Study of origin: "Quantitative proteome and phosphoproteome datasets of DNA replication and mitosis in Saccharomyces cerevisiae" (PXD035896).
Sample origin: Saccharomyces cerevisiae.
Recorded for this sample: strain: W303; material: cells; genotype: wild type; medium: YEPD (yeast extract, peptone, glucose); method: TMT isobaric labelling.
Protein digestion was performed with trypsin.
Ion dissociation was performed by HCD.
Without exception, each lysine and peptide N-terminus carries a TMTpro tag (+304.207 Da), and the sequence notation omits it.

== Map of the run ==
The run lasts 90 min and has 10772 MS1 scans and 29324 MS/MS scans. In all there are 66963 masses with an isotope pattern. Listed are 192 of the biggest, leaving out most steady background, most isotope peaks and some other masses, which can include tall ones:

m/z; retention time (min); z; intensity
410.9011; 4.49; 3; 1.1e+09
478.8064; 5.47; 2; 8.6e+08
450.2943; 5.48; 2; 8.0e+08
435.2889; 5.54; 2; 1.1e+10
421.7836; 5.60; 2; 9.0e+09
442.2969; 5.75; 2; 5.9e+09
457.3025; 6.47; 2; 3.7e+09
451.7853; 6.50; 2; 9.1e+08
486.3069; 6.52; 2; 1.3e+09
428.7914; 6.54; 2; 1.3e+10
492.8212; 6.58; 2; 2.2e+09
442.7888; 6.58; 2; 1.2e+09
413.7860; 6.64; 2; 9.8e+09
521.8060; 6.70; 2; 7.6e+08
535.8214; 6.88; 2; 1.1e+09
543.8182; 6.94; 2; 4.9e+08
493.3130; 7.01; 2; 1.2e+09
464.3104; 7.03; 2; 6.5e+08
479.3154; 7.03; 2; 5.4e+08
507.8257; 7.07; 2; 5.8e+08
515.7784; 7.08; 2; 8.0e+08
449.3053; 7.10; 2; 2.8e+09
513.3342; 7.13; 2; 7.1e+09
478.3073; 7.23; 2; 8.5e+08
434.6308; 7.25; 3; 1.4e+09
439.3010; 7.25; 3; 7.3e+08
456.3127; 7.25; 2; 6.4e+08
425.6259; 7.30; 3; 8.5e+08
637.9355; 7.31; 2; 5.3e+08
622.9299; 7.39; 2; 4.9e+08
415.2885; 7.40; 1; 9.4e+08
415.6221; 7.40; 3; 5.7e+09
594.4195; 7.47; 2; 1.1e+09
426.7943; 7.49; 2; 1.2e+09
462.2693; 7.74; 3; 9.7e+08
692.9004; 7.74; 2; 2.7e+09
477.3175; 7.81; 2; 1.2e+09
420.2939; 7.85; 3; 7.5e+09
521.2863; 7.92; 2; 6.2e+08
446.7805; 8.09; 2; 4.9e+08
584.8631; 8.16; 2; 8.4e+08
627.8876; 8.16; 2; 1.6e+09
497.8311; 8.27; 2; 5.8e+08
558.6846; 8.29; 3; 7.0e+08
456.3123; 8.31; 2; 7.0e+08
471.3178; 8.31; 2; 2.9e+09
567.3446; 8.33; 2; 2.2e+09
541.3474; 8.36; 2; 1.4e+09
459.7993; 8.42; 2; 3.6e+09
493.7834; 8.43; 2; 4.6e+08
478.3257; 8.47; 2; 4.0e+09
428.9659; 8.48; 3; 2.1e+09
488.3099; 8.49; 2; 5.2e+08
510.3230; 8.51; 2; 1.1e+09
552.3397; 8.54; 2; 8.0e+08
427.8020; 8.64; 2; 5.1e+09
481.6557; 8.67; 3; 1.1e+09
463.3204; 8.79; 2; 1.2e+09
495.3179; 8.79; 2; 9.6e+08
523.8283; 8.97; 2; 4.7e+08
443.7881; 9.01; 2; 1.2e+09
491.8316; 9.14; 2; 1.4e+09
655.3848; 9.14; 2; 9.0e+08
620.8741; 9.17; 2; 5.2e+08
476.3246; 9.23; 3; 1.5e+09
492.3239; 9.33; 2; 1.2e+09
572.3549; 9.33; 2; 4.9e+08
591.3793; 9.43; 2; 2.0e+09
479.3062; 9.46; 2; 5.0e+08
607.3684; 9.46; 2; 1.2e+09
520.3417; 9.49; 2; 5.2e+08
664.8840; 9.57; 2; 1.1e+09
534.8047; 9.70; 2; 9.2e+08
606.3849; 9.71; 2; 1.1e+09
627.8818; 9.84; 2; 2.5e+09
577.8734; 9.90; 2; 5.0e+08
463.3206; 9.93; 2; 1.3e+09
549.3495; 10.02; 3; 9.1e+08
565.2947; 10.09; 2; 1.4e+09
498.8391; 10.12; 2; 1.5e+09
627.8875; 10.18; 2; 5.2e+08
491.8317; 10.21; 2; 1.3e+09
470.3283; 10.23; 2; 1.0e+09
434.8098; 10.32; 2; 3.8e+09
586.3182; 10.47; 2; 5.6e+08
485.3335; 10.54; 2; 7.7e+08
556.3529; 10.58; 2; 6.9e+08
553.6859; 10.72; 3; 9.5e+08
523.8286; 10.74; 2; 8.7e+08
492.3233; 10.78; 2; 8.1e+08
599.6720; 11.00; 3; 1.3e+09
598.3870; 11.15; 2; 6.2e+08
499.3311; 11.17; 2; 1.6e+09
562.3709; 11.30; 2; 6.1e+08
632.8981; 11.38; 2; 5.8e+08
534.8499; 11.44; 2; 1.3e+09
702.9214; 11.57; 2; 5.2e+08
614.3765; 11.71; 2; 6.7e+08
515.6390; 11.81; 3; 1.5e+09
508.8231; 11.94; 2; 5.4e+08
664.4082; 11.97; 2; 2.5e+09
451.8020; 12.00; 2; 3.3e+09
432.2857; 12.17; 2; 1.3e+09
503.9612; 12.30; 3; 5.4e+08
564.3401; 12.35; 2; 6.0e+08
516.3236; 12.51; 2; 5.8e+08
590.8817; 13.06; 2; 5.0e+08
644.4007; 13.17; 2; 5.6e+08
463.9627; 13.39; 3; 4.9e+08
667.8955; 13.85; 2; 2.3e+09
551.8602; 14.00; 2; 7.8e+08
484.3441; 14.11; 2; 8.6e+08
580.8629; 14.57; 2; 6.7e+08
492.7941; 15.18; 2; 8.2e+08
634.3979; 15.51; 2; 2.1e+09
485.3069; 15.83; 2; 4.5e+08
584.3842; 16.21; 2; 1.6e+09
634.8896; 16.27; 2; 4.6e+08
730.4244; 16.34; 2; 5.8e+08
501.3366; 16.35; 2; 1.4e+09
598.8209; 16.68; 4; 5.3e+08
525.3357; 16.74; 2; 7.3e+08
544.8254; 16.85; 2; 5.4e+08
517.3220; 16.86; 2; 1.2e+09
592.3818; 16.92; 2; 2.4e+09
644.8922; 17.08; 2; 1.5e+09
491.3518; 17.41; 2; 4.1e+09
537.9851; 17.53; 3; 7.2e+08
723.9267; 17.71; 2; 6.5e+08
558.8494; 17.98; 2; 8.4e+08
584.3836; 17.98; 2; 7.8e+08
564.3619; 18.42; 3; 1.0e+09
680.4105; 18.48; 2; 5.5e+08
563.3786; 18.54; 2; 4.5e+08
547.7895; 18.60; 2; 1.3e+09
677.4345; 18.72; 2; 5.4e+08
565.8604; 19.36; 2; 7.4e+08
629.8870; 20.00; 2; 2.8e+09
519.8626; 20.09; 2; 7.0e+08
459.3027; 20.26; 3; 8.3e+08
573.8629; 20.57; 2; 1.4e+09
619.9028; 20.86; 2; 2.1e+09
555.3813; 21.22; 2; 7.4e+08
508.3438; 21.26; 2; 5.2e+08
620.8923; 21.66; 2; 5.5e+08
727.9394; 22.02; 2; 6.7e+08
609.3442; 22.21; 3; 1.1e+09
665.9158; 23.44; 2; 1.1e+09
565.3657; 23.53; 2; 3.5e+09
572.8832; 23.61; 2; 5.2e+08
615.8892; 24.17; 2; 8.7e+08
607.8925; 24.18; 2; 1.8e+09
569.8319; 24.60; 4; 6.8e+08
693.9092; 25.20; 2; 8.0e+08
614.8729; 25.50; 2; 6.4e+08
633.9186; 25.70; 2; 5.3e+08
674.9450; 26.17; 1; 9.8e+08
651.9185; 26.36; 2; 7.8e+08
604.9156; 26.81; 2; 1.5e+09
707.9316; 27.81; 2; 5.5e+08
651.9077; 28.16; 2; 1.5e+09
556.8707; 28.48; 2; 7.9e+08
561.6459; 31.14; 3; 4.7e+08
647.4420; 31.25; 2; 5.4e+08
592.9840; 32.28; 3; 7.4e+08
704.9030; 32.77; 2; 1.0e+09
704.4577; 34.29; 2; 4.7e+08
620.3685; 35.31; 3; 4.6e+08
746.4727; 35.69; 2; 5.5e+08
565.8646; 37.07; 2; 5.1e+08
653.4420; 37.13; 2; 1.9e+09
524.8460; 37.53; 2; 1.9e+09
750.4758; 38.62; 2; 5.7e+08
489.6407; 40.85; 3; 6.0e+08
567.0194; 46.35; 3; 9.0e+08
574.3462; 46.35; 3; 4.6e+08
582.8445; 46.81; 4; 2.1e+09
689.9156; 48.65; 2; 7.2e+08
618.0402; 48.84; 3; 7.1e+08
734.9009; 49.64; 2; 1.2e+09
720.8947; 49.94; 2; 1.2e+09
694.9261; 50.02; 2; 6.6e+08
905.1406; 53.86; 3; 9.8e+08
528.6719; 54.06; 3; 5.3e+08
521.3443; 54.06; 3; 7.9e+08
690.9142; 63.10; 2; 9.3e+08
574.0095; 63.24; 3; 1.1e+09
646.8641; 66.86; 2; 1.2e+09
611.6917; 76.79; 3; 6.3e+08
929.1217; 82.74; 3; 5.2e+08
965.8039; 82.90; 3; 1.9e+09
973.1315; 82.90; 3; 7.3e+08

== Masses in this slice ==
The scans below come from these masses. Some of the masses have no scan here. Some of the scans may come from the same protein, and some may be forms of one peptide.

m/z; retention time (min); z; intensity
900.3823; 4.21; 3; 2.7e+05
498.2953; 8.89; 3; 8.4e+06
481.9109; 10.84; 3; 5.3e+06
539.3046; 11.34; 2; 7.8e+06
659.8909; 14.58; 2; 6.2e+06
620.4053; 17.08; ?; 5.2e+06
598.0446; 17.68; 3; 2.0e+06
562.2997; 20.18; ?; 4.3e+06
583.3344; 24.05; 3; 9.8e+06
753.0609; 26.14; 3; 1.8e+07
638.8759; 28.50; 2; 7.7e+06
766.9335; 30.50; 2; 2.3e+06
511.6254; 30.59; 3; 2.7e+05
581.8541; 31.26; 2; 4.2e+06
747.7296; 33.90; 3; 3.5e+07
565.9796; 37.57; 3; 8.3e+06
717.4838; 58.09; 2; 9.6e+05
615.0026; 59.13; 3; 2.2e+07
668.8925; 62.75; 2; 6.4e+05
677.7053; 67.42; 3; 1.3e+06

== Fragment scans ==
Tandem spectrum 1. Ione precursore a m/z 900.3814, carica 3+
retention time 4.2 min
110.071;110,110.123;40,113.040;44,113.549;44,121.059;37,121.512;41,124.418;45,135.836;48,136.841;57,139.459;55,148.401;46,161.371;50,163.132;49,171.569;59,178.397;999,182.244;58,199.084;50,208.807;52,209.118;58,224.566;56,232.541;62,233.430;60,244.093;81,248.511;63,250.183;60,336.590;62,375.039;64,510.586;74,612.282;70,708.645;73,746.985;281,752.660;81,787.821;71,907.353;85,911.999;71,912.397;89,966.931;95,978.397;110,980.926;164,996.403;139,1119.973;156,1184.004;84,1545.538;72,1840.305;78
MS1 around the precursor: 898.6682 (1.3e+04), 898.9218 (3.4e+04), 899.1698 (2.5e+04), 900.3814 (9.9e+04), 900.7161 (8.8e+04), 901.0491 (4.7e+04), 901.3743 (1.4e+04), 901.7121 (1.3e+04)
Peak labels: nothing assigned
Putative peptide: unknown

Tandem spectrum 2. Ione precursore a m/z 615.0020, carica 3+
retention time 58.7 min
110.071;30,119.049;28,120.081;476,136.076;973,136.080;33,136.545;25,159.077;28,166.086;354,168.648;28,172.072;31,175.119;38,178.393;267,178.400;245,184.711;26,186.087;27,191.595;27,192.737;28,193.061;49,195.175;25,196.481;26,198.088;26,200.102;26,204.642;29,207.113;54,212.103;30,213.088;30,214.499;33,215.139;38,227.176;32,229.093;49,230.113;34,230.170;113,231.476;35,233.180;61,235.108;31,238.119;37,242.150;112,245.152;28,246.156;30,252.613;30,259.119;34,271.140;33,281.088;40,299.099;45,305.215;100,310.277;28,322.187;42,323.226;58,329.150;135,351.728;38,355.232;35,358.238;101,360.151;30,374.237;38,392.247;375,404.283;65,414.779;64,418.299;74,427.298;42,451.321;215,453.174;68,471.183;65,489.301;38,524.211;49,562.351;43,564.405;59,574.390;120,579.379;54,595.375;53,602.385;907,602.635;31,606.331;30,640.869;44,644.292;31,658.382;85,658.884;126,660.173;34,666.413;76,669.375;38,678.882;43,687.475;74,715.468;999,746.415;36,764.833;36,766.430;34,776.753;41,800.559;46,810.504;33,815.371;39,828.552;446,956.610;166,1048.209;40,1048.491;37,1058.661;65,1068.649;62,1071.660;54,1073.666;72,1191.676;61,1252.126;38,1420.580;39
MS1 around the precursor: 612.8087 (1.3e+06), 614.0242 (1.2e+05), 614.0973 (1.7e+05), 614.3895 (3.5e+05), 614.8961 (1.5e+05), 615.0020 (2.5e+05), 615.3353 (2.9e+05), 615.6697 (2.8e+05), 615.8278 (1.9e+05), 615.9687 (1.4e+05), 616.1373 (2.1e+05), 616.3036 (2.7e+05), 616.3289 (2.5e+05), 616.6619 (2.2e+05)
Peak labels: 166.086: y1; 329.150: y2; 392.247: b1; 489.301: b2; 602.385: b3; 715.468: b4; 828.552: b5; 956.610: b6; 574.390: a3; 687.475: a4; 800.559: a5; 172.072: internal NG; 186.087: internal GGA; 200.102: internal GAA; 207.113: internal AY-CO; 212.103: internal QT-H2O; 227.176: internal II; 229.093: internal NGG; 230.113: internal QT; 235.108: internal AY; 242.150: internal LQ; 355.232: internal ILQ; 360.151: internal TSNG; 120.081: Imm-F; 136.076: Imm-Y; 305.215: cleaved tag
Putative peptide: SPIILQTSNGGAAYF, confident, 99%
Protein: Fructose-bisphosphate aldolase (FBA1, P14540)

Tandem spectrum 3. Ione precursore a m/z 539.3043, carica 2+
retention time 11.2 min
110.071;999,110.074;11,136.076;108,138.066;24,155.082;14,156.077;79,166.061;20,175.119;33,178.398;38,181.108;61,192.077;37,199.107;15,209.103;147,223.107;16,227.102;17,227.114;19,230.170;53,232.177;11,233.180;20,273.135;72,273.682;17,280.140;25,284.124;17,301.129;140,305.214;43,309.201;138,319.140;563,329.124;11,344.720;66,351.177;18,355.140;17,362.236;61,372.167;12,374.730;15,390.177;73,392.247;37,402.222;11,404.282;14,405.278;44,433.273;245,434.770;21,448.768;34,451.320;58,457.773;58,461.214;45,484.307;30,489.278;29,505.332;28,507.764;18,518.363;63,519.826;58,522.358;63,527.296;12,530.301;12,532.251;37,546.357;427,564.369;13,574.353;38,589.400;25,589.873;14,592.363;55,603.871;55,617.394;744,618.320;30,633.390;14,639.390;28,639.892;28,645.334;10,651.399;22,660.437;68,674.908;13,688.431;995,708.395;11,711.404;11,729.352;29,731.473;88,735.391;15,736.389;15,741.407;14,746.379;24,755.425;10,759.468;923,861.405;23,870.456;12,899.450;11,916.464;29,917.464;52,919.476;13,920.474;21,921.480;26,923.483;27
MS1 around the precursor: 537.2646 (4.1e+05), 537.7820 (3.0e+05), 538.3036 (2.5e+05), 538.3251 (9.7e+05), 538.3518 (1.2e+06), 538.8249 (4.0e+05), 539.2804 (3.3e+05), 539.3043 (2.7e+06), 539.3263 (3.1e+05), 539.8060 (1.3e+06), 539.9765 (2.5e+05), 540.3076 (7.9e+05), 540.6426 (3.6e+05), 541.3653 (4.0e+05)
Peak labels: 319.140: y2; 390.177: y3; 461.214: y4; 532.251: y5; 645.334: y6; 362.236: b1; 433.273: b2; 546.357: b3; 617.394: b4; 688.431: b5; 759.468: b6; 448.768: b7²⁺; 301.129: y2-H2O; 372.167: y3-H2O; 405.278: a2; 518.363: a3; 589.400: a4; 660.437: a5; 731.473: a6; 530.301: precursor-H2O²⁺; 181.108: internal AH-CO; 209.103: internal AH; 280.140: internal AAH; 351.177: internal AAAH; 110.071: Imm-H; 136.076: Imm-Y; 305.214: cleaved tag
Putative peptide: GAIAAAHY, confident, 99%
Protein: Fructose-bisphosphate aldolase (FBA1, P14540)

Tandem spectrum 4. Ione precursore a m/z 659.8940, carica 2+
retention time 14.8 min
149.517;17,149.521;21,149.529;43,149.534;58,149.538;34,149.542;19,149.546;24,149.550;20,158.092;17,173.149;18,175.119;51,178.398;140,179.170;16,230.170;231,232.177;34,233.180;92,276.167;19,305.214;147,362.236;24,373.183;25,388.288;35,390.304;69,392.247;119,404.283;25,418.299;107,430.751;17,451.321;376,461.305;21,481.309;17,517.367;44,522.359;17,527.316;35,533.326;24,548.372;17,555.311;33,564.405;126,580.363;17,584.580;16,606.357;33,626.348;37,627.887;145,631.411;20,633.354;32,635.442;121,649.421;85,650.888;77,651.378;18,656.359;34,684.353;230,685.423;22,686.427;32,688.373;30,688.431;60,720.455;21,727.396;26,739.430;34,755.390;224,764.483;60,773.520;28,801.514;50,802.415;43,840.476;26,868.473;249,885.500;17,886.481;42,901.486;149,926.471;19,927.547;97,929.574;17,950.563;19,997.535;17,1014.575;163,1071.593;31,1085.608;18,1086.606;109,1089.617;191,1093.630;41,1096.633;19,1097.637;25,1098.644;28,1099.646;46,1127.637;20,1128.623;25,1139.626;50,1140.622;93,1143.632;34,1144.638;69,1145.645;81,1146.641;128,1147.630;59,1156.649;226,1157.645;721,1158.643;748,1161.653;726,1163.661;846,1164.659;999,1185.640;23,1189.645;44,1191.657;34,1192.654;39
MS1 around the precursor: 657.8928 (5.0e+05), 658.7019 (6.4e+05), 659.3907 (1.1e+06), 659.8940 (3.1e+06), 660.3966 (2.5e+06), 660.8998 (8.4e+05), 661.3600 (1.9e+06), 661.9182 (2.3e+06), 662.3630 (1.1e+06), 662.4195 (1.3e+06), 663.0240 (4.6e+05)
Peak labels: 175.119: y1; 276.167: y2; 688.373: y6; 802.415: y7; 901.486: y8; 418.299: b1; 517.367: b2; 631.411: b3; 688.431: b4; 801.514: b5; 929.574: b6; 158.092: y1-NH3; 373.183: y3-NH3; 1127.637: b8-NH3; 390.304: a1; 773.520: a5; 650.888: precursor-H2O²⁺; 651.378: precursor-NH3²⁺; 305.214: cleaved tag
Putative peptide: IVNGLQNTR, probable, 90%
Protein: Mitochondrial import inner membrane translocase subunit TIM8 (TIM8, P57744)

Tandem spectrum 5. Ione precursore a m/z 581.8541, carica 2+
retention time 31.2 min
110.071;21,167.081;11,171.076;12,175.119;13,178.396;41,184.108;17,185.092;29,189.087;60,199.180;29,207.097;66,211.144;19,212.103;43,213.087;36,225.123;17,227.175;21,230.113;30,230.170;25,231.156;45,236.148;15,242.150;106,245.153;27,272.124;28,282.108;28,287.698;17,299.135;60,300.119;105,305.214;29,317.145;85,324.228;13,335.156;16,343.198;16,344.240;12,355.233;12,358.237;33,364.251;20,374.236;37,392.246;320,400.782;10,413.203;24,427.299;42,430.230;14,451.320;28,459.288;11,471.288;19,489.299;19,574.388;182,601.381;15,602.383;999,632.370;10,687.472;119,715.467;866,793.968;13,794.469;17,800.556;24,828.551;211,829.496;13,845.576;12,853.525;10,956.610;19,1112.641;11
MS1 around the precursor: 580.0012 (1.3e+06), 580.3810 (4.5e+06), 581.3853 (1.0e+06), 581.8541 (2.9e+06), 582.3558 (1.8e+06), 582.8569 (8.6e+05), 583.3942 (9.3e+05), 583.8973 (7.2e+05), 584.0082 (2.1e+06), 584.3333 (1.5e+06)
Compared with scan 2, the neutral mass is about 680.29 Da lighter. Shared peaks include scan 2's b1, b2, b3, b4, b5 and b6.
Peak labels: 207.097: y2; 335.156: y3; 392.246: b1; 489.299: b2; 602.383: b3; 715.467: b4; 828.551: b5; 956.610: b6; 189.087: y2-H2O; 317.145: y3-H2O; 430.230: y4-H2O; 471.288: b2-H2O; 364.251: a1; 574.388: a3; 687.472: a4; 800.556: a5; 199.180: internal II-CO; 211.144: internal PI; 212.103: internal QT-H2O; 227.175: internal II; 230.113: internal QT; 242.150: internal LQ; 324.228: internal PII; 343.198: internal LQT; 355.233: internal ILQ; 305.214: cleaved tag
Putative peptide: SPIILQTS, confident, 99%
Protein: Fructose-bisphosphate aldolase (FBA1, P14540)

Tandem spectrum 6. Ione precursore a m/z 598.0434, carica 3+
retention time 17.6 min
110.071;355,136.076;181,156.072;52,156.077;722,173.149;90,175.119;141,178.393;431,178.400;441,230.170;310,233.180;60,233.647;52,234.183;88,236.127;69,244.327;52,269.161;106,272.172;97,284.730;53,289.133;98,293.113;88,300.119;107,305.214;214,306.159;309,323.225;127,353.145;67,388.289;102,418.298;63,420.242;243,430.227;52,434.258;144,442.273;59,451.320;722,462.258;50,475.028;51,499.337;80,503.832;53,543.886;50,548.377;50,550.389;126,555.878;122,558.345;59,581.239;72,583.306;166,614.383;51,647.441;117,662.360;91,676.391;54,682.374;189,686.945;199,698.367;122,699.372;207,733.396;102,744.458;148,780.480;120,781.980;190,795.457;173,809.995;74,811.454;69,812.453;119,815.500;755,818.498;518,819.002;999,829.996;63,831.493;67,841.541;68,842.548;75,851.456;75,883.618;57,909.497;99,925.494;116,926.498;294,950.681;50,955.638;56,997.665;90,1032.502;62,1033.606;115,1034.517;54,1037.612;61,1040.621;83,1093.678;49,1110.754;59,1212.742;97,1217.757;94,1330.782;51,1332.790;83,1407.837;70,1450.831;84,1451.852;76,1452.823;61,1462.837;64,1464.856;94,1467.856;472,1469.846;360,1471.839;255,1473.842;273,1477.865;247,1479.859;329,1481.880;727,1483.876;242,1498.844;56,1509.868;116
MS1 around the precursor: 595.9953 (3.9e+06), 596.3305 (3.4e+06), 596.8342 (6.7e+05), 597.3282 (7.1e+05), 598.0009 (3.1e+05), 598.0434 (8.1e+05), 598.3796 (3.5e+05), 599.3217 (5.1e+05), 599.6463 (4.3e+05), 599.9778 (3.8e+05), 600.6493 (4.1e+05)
Peak labels: 451.320: y1; 883.618: y2; 997.665: y3; 499.337: y3²⁺; 1110.754: y4; 555.878: y4²⁺; 686.945: y6²⁺; 420.242: b1; 583.306: b2; 682.374: b3; 795.457: b4; 909.497: b5; 136.076: Imm-Y; 305.214: cleaved tag
Putative peptide: DYVLNKK, probable, 90%
Protein: Fructose-bisphosphate aldolase (FBA1, P14540)

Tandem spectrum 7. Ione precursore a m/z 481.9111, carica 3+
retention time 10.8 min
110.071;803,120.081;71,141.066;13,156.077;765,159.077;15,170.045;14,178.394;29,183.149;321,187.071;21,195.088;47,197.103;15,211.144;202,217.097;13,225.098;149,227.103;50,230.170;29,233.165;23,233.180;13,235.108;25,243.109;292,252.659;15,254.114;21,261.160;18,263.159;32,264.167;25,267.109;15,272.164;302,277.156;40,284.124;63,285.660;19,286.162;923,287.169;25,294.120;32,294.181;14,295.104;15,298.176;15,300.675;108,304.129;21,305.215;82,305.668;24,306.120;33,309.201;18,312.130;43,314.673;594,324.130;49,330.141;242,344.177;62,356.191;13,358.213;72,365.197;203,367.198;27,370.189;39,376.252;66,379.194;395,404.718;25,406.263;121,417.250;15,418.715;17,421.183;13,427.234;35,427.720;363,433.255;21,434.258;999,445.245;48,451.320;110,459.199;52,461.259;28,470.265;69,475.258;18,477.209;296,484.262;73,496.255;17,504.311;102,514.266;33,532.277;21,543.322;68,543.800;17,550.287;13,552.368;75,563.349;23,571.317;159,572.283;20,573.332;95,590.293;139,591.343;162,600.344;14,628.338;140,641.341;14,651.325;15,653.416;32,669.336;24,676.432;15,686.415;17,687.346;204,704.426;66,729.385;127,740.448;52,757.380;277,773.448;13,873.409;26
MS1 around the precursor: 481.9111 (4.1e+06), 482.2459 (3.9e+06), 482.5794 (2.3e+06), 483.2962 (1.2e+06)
Peak labels: 156.077: y1; 243.109: y2; 330.141: y3; 477.209: y4; 590.293: y5; 687.346: y6; 344.177: y6²⁺; 873.409: y8; 434.258: b1; 571.317: b2; 286.162: b2²⁺; 628.338: b3; 314.673: b3²⁺; 757.380: b4; 379.194: b4²⁺; 427.720: b5²⁺; 484.262: b6²⁺; 225.098: y2-H2O; 312.130: y3-H2O; 459.199: y4-H2O; 572.283: y5-H2O; 669.336: y6-H2O; 277.156: b2-H2O²⁺; 305.668: b3-H2O²⁺; 370.189: b4-H2O²⁺; 418.715: b5-H2O²⁺; 475.258: b6-H2O²⁺; 406.263: a1; 543.322: a2; 600.344: a3; 729.385: a4; 159.077: internal GE-CO; 183.149: internal PL-CO; 187.071: internal GE; 195.088: internal HG; 211.144: internal PL; 217.097: internal FS-H2O; 227.103: internal EP; 233.165: internal LF-CO; 235.108: internal FS; 261.160: internal LF; 284.124: internal GEP; 306.120: internal HGE-H2O; 324.130: internal HGE; 358.213: internal PLF; 421.183: internal HGEP; 445.245: internal PLFS; 532.277: internal PLFSS; 110.071: Imm-H; 120.081: Imm-F; 305.215: cleaved tag
Putative peptide: EHGEPLFSSH, confident, 99%
Protein: Fructose-bisphosphate aldolase (FBA1, P14540)

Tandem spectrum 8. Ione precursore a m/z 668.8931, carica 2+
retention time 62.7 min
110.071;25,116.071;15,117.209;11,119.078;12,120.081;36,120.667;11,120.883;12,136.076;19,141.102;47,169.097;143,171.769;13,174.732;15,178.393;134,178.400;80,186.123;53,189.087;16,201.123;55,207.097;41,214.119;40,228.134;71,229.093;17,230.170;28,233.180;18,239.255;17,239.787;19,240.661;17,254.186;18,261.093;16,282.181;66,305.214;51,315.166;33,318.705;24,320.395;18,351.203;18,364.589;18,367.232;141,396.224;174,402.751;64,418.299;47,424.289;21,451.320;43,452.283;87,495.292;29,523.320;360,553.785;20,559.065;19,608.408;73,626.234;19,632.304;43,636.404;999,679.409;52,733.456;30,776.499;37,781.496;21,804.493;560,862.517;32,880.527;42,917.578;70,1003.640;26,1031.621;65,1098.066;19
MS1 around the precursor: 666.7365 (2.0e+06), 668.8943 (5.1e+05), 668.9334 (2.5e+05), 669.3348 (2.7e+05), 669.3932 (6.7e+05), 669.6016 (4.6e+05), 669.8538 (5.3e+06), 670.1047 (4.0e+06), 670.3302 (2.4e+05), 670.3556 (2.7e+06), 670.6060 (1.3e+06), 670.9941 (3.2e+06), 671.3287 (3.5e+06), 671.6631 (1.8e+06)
Peak labels: 207.097: y2; 452.283: b1; 523.320: b2; 636.404: b3; 733.456: b4; 804.493: b5; 917.578: b6; 1031.621: b7; 189.087: y2-H2O; 424.289: a1; 608.408: a3; 776.499: a5; 141.102: internal PA-CO; 169.097: internal PA; 186.123: internal NV-CO; 201.123: internal VT; 214.119: internal NV; 228.134: internal IN; 282.181: internal AIP; 315.166: internal NVT; 396.224: internal PAIN; 495.292: internal PAINV; 120.081: Imm-F; 305.214: cleaved tag
Putative peptide: FAIPAINVTS, confident, 99%
Protein: Fructose-bisphosphate aldolase (FBA1, P14540)

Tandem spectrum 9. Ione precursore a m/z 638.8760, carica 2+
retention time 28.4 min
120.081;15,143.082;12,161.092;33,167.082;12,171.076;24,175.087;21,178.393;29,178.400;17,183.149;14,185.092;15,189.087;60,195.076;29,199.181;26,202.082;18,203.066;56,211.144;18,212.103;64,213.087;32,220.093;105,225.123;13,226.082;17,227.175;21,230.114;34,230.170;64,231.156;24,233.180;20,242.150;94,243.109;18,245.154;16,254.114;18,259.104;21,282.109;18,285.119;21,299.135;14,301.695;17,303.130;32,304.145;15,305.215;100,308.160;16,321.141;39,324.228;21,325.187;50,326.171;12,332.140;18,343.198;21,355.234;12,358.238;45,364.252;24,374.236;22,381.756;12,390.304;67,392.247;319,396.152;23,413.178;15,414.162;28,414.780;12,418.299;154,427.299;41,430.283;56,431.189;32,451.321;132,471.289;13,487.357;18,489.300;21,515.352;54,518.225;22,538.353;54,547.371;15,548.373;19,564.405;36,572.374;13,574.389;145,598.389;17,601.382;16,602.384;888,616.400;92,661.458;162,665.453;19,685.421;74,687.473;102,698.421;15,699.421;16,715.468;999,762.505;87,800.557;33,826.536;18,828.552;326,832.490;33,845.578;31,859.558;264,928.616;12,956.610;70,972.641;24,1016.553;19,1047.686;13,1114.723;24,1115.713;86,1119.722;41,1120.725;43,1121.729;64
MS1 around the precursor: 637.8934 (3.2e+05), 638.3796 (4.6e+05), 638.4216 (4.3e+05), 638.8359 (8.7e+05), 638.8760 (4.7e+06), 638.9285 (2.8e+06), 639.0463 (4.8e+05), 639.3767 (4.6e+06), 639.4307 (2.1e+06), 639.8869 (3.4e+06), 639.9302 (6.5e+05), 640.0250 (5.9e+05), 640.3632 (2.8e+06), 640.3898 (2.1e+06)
Relative to scan 5, this peptide measures about 114.04 Da heavier. Recurring here: scan 5's b1, b2, b3, b4, b5 and b6. Shifted by that mass: scan 5's y2 to 321.141 (y3 here).
Peak labels: 220.093: y2; 321.141: y3; 392.247: b1; 489.300: b2; 602.384: b3; 715.468: b4; 828.552: b5; 956.610: b6; 202.082: y2-H2O; 203.066: y2-NH3; 303.130: y3-H2O; 431.189: y4-H2O; 471.289: b2-H2O; 364.252: a1; 574.389: a3; 687.473: a4; 800.557: a5; 928.616: a6; 161.092: internal TS-CO; 171.076: internal TS-H2O; 183.149: internal PI-CO; 189.087: internal TS; 199.181: internal II-CO; 211.144: internal PI; 212.103: internal QT-H2O; 227.175: internal II; 230.114: internal QT; 242.150: internal LQ; 324.228: internal PII; 325.187: internal LQT-H2O; 343.198: internal LQT; 355.234: internal ILQ; 305.215: cleaved tag
Putative peptide: SPIILQTSN, confident, 99%
Protein: Fructose-bisphosphate aldolase (FBA1, P14540)

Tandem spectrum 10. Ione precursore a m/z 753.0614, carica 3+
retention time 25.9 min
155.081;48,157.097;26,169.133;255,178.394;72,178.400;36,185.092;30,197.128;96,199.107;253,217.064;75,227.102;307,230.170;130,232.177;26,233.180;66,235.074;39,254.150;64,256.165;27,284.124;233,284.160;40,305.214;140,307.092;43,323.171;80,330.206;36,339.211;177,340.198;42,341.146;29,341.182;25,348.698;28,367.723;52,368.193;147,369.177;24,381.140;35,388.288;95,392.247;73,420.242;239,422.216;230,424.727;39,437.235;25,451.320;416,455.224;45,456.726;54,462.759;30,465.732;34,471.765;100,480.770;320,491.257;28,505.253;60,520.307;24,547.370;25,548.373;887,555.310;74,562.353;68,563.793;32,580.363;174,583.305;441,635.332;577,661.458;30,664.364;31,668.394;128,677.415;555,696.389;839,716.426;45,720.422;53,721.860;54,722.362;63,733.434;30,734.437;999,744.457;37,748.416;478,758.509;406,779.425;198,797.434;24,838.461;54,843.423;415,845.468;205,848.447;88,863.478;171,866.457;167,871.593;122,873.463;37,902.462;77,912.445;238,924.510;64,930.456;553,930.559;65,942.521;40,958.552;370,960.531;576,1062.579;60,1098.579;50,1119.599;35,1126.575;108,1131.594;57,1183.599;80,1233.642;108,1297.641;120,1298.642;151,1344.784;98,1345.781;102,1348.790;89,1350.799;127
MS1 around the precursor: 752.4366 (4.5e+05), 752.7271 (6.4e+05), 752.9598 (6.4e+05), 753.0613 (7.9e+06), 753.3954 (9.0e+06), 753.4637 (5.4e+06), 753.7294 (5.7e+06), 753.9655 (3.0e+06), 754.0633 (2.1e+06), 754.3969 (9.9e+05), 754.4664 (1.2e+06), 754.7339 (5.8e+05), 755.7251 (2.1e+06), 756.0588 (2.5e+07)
Peak labels: 451.320: y1; 580.363: y2; 677.415: y3; 339.211: y3²⁺; 734.437: y4; 367.723: y4²⁺; 863.478: y5; 960.531: y6; 480.770: y6²⁺; 1131.594: y8; 664.364: y10²⁺; 420.242: b1; 583.305: b2; 696.389: b3; 843.423: b4; 930.456: b5; 1126.575: b7; 1183.599: b8; 1297.641: b9; 562.353: y2-H2O; 330.206: y3-H2O²⁺; 716.426: y4-H2O; 845.468: y5-H2O; 942.521: y6-H2O; 471.765: y6-H2O²⁺; 779.425: b4-CH4SO; 866.457: b5-CH4SO; 912.445: b5-H2O; 1062.579: b7-CH4SO; 1119.599: b8-CH4SO; 1233.642: b9-CH4SO; 392.247: a1; 555.310: a2; 668.394: a3; 902.462: a5; 1098.579: a7; 155.081: internal GP; 157.097: internal VG; 169.133: internal PV-CO; 185.092: internal SP; 197.128: internal PV; 199.107: internal PE-CO; 217.064: internal M(+15.99)S-H2O; 227.102: internal PE; 235.074: internal M(+15.99)S; 254.150: internal PVG; 284.124: internal PEG; 284.160: internal SPV; 341.146: internal NPE; 341.182: internal SPVG; 368.193: internal PVGN; 305.214: cleaved tag; 1298.642: b9 isotope
Putative peptide: DYIM(+15.99)SPVGNPEGPEK, confident, 99%
Protein: Fructose-bisphosphate aldolase (FBA1, P14540)

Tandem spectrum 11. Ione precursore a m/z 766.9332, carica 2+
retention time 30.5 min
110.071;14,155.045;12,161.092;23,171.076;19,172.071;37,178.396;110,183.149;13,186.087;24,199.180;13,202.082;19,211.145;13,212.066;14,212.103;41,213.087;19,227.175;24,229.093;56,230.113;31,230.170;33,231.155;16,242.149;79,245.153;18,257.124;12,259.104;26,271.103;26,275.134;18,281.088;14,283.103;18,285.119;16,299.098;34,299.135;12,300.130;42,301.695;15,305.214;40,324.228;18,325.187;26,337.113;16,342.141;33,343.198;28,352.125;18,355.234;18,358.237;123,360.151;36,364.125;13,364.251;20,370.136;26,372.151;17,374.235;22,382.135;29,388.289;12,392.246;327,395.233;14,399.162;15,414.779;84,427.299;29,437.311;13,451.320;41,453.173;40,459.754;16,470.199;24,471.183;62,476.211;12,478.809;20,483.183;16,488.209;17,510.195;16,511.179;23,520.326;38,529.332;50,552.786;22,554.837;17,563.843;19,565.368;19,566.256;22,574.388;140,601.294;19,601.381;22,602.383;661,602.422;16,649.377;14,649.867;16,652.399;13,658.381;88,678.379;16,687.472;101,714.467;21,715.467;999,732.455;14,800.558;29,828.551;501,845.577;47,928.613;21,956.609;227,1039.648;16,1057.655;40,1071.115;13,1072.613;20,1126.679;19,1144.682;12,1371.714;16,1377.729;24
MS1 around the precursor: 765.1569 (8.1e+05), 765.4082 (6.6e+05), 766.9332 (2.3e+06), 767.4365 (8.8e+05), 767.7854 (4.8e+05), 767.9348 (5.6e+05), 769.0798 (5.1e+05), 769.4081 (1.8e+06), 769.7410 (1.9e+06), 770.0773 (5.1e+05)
Compared with scan 9, the neutral mass is about 256.11 Da heavier. Shared peaks include that scan's b1, b3, b4, b5 and b6. Moved by the same mass: scan 9's y2 to 476.211 (y6 here).
Peak labels: 161.092: y2; 275.134: y4; 476.211: y6; 392.246: b1; 602.383: b3; 715.467: b4; 828.551: b5; 956.609: b6; 1057.655: b7; 1144.682: b8; 257.124: y4-H2O; 372.151: y5-NH3; 1039.648: b7-H2O; 1126.679: b8-H2O; 364.251: a1; 574.388: a3; 687.472: a4; 800.558: a5; 928.613: a6; 172.071: internal NG; 183.149: internal PI-CO; 186.087: internal GGA; 199.180: internal II-CO; 202.082: internal SN; 211.145: internal PI; 212.103: internal QT-H2O; 227.175: internal II; 229.093: internal NGG; 230.113: internal QT; 242.149: internal LQ; 259.104: internal SNG; 300.130: internal NGGA; 324.228: internal PII; 325.187: internal LQT-H2O; 343.198: internal LQT; 355.234: internal ILQ; 360.151: internal TSNG; 437.311: internal PIIL; 565.368: internal PIILQ; 305.214: cleaved tag
Putative peptide: SPIILQTSNGGAA, confident, 99%
Protein: Fructose-bisphosphate aldolase (FBA1, P14540)

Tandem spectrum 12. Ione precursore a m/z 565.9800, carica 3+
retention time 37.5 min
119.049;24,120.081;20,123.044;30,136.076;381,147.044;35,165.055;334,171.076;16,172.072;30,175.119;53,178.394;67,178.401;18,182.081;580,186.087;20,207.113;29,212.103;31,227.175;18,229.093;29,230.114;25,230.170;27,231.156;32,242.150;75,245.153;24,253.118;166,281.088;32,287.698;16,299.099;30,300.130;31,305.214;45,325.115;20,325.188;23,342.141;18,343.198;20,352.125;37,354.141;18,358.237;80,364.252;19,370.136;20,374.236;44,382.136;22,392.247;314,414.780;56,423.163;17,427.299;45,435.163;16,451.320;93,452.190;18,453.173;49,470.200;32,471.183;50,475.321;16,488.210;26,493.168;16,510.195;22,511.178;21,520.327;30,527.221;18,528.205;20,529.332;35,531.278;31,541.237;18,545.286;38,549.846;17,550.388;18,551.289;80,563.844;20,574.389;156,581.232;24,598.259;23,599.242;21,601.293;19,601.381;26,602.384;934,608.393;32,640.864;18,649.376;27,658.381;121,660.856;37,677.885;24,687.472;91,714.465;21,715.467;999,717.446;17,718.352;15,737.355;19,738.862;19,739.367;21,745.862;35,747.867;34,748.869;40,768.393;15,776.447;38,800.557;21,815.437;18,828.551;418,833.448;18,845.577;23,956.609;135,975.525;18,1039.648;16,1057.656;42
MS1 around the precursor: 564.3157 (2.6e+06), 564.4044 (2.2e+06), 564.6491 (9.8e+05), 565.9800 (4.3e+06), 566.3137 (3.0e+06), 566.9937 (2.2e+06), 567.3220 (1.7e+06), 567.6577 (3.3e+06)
Against scan 2, the neutral mass is about 147.07 Da lighter. Shared peaks include that scan's b1, b3, b4, b5 and b6. Shifted by that mass: scan 2's y2 to 182.081 (y1 here).
Peak labels: 182.081: y1; 253.118: y2; 392.247: b1; 602.384: b3; 715.467: b4; 828.551: b5; 956.609: b6; 1057.656: b7; 1039.648: b7-H2O; 364.252: a1; 574.389: a3; 687.472: a4; 800.557: a5; 172.072: internal NG; 186.087: internal GGA; 212.103: internal QT-H2O; 227.175: internal II; 229.093: internal NGG; 230.114: internal QT; 242.150: internal LQ; 300.130: internal NGGA; 325.188: internal LQT-H2O; 343.198: internal LQT; 136.076: Imm-Y; 305.214: cleaved tag
Putative peptide: SPIILQTSNGGAAY, confident, 99%
Protein: Fructose-bisphosphate aldolase (FBA1, P14540)

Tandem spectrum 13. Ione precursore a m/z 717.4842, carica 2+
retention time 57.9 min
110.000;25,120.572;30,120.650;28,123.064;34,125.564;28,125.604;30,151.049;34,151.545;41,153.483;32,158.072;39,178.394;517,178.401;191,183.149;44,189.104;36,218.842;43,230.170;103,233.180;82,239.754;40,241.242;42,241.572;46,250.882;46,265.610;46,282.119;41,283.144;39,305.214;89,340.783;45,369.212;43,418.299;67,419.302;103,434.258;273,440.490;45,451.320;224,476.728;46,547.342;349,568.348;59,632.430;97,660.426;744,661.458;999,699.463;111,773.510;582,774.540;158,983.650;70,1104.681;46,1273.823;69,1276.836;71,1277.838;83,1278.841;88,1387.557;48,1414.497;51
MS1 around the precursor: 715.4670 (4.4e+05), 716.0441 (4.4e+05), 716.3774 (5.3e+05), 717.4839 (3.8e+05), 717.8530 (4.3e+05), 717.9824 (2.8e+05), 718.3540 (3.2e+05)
Peak labels: 451.320: y1; 661.458: y3; 774.540: y4; 434.258: b1; 547.342: b2; 660.426: b3; 773.510: b4; 983.650: b6; 632.430: a3; 305.214: cleaved tag
Putative peptide: ELLIPLK, possible, 60%
Protein: Required for respiratory growth protein 8, mitochondrial (RRG8, Q06109), if the peptide is right

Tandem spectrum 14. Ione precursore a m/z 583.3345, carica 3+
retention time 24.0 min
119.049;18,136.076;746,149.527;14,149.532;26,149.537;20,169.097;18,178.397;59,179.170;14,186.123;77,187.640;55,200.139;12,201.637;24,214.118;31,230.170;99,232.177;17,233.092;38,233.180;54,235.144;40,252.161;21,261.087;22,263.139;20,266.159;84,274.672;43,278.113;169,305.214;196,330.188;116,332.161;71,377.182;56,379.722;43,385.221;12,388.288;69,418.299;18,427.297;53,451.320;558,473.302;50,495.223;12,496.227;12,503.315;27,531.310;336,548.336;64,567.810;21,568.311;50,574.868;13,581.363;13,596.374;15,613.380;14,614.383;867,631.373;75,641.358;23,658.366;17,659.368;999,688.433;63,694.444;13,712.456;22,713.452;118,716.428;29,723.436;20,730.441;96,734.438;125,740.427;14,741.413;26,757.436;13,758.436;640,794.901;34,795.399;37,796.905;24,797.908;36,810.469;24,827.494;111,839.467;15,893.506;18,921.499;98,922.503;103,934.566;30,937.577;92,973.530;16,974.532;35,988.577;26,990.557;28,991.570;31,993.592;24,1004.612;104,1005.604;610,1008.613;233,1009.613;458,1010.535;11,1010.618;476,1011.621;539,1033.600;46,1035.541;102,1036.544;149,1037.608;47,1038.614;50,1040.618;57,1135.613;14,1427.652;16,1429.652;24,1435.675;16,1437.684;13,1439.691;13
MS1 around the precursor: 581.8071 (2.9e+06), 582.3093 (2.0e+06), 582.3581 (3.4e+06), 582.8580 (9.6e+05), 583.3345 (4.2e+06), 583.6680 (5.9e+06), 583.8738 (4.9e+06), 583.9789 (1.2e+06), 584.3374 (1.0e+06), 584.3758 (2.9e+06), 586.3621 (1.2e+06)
Peak labels: 451.320: y1; 614.383: y2; 713.452: y3; 827.494: y4; 990.557: y5; 531.310: b2; 659.368: b3; 758.436: b4; 921.499: b5; 1035.541: b6; 596.374: y2-H2O; 810.469: y4-NH3; 973.530: y5-NH3; 641.358: b3-H2O; 740.427: b4-H2O; 741.413: b4-NH3; 503.315: a2; 631.373: a3; 730.441: a4; 893.506: a5; 186.123: internal NV-CO; 214.118: internal NV; 235.144: internal VY-CO; 263.139: internal VY; 278.113: internal YN; 377.182: internal VYN; 136.076: Imm-Y; 305.214: cleaved tag; 922.503: b5 isotope
Putative peptide: PEQVYNVYK, confident, 99%
Protein: Fructose-bisphosphate aldolase (FBA1, P14540)

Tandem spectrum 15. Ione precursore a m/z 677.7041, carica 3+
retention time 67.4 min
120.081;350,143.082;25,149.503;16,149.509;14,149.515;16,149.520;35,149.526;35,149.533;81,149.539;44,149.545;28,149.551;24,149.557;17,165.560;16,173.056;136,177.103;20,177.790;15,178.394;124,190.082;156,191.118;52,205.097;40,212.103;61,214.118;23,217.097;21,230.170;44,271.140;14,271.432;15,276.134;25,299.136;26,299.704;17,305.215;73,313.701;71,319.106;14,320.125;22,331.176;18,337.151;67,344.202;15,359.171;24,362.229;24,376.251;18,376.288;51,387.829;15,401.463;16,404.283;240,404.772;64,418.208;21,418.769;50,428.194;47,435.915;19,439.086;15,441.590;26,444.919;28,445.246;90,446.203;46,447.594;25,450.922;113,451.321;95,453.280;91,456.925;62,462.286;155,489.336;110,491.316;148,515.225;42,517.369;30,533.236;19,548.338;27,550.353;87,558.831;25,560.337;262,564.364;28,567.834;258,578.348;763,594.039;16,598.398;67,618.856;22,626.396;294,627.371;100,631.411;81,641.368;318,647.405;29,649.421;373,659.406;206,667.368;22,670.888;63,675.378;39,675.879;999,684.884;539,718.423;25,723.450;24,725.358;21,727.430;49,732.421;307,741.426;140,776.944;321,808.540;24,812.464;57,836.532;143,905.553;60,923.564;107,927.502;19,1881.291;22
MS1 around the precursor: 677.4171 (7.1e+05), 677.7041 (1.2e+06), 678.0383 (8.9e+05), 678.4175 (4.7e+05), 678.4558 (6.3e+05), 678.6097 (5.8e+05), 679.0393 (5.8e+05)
Peak labels: 190.082: y2; 337.151: y3; 376.251: b1; 489.336: b2; 626.396: b3; 313.701: b3²⁺; 723.450: b4; 362.229: b4²⁺; 836.532: b5; 418.769: b5²⁺; 923.564: b6; 462.286: b6²⁺; 567.834: b8²⁺; 641.368: b9²⁺; 684.884: b10²⁺; 741.426: b11²⁺; 776.944: b12²⁺; 812.464: b13²⁺; 173.056: y2-NH3; 320.125: y3-NH3; 533.236: y6-NH3; 905.553: b6-H2O; 453.280: b6-H2O²⁺; 558.831: b8-H2O²⁺; 675.879: b10-H2O²⁺; 732.421: b11-H2O²⁺; 598.398: a3; 808.540: a5; 143.082: internal AA; 177.103: internal FG-CO; 205.097: internal FG; 212.103: internal PN; 214.118: internal AAA; 276.134: internal AFG; 299.136: internal SPN; 359.171: internal PNF; 446.203: internal SPNF; 120.081: Imm-F; 305.215: cleaved tag
Putative peptide: ALHPISPNFSIAAAFGN, confident, 99%
Protein: Fructose-bisphosphate aldolase (FBA1, P14540)

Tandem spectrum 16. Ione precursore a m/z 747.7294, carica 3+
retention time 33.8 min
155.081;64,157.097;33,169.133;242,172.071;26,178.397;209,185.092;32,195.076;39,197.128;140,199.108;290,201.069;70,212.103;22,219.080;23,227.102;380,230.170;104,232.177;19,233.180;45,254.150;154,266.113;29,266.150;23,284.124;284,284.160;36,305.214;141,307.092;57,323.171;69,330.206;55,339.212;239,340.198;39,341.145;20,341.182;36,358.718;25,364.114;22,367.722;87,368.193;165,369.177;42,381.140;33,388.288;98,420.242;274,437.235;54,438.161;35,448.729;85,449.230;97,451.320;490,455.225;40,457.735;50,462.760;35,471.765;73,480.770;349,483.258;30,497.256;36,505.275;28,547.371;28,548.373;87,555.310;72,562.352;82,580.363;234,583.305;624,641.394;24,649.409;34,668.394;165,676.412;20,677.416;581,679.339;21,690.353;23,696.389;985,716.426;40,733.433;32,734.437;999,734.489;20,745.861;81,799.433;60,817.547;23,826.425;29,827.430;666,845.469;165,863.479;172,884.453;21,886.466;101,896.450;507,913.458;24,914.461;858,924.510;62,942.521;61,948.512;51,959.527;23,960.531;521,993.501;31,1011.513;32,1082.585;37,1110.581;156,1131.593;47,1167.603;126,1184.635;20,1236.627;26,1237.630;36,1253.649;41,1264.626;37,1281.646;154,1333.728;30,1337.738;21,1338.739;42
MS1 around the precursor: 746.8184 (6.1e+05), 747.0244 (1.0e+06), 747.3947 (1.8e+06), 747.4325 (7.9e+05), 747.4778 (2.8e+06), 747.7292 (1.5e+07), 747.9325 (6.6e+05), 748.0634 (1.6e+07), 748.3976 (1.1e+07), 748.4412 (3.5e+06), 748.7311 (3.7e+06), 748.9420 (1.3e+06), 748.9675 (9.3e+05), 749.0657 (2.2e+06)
Compared with scan 10, this peptide measures about 16.00 Da lighter. Recurring here: that scan's y3, y3²⁺, y4, y4²⁺, y5, y6, y6²⁺ and y8. Shifted by that mass: scan 10's b4 to 827.430, b5 to 914.461, b7 to 1110.581, b8 to 1167.603, b9 to 1281.646.
Peak labels: 451.320: y1; 580.363: y2; 677.416: y3; 339.212: y3²⁺; 734.437: y4; 367.722: y4²⁺; 863.479: y5; 960.531: y6; 480.770: y6²⁺; 1131.593: y8; 420.242: b1; 583.305: b2; 696.389: b3; 827.430: b4; 914.461: b5; 1011.513: b6; 1110.581: b7; 1167.603: b8; 1281.646: b9; 562.352: y2-H2O; 330.206: y3-H2O²⁺; 716.426: y4-H2O; 358.718: y4-H2O²⁺; 845.469: y5-H2O; 942.521: y6-H2O; 471.765: y6-H2O²⁺; 896.450: b5-H2O; 993.501: b6-H2O; 1264.626: b9-NH3; 555.310: a2; 668.394: a3; 799.433: a4; 886.466: a5; 1082.585: a7; 1253.649: a9; 155.081: internal GP; 157.097: internal VG; 169.133: internal PV-CO; 172.071: internal GN; 185.092: internal SP; 197.128: internal PV; 199.108: internal PE-CO; 201.069: internal MS-H2O; 212.103: internal NP; 219.080: internal MS; 227.102: internal PE; 254.150: internal PVG; 266.113: internal PEG-H2O; 266.150: internal SPV-H2O; 284.124: internal PEG; 284.160: internal SPV; 341.145: internal NPE; 341.182: internal SPVG; 368.193: internal PVGN; 305.214: cleaved tag
Putative peptide: DYIMSPVGNPEGPEK, confident, 99%
Protein: Fructose-bisphosphate aldolase (FBA1, P14540)

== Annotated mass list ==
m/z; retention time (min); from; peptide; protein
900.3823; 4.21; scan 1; not assigned; -
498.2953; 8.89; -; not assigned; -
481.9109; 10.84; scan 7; EHGEPLFSSH; FBA1
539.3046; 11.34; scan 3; GAIAAAHY; FBA1
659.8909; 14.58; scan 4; IVNGLQNTR; TIM8
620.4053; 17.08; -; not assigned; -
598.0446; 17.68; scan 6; DYVLNKK; FBA1
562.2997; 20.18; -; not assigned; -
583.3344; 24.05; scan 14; PEQVYNVYK; FBA1
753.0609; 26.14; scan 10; DYIM(+15.99)SPVGNPEGPEK; FBA1
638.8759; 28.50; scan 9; SPIILQTSN; FBA1
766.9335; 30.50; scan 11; SPIILQTSNGGAA; FBA1
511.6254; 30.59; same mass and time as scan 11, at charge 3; SPIILQTSNGGAA; FBA1
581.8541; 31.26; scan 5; SPIILQTS; FBA1
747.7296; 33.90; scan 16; DYIMSPVGNPEGPEK; FBA1
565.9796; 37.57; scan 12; SPIILQTSNGGAAY; FBA1
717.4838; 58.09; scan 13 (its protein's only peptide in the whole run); ELLIPLK (uncertain); RRG8, if the peptide is right (rests on one peptide)
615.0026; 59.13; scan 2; SPIILQTSNGGAAYF; FBA1
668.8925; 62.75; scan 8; FAIPAINVTS; FBA1
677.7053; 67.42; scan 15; ALHPISPNFSIAAAFGN; FBA1

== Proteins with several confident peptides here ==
- Scans 2, 3, 5, 6, 7, 8, 9, 10, 11, 12, 14, 15 and 16: 12 peptides of Fructose-bisphosphate aldolase (FBA1, P14540). These scans cover residues 31-40, 56-70, 86-93, 133-142, 200-225 and 302-323 of its 359 residues.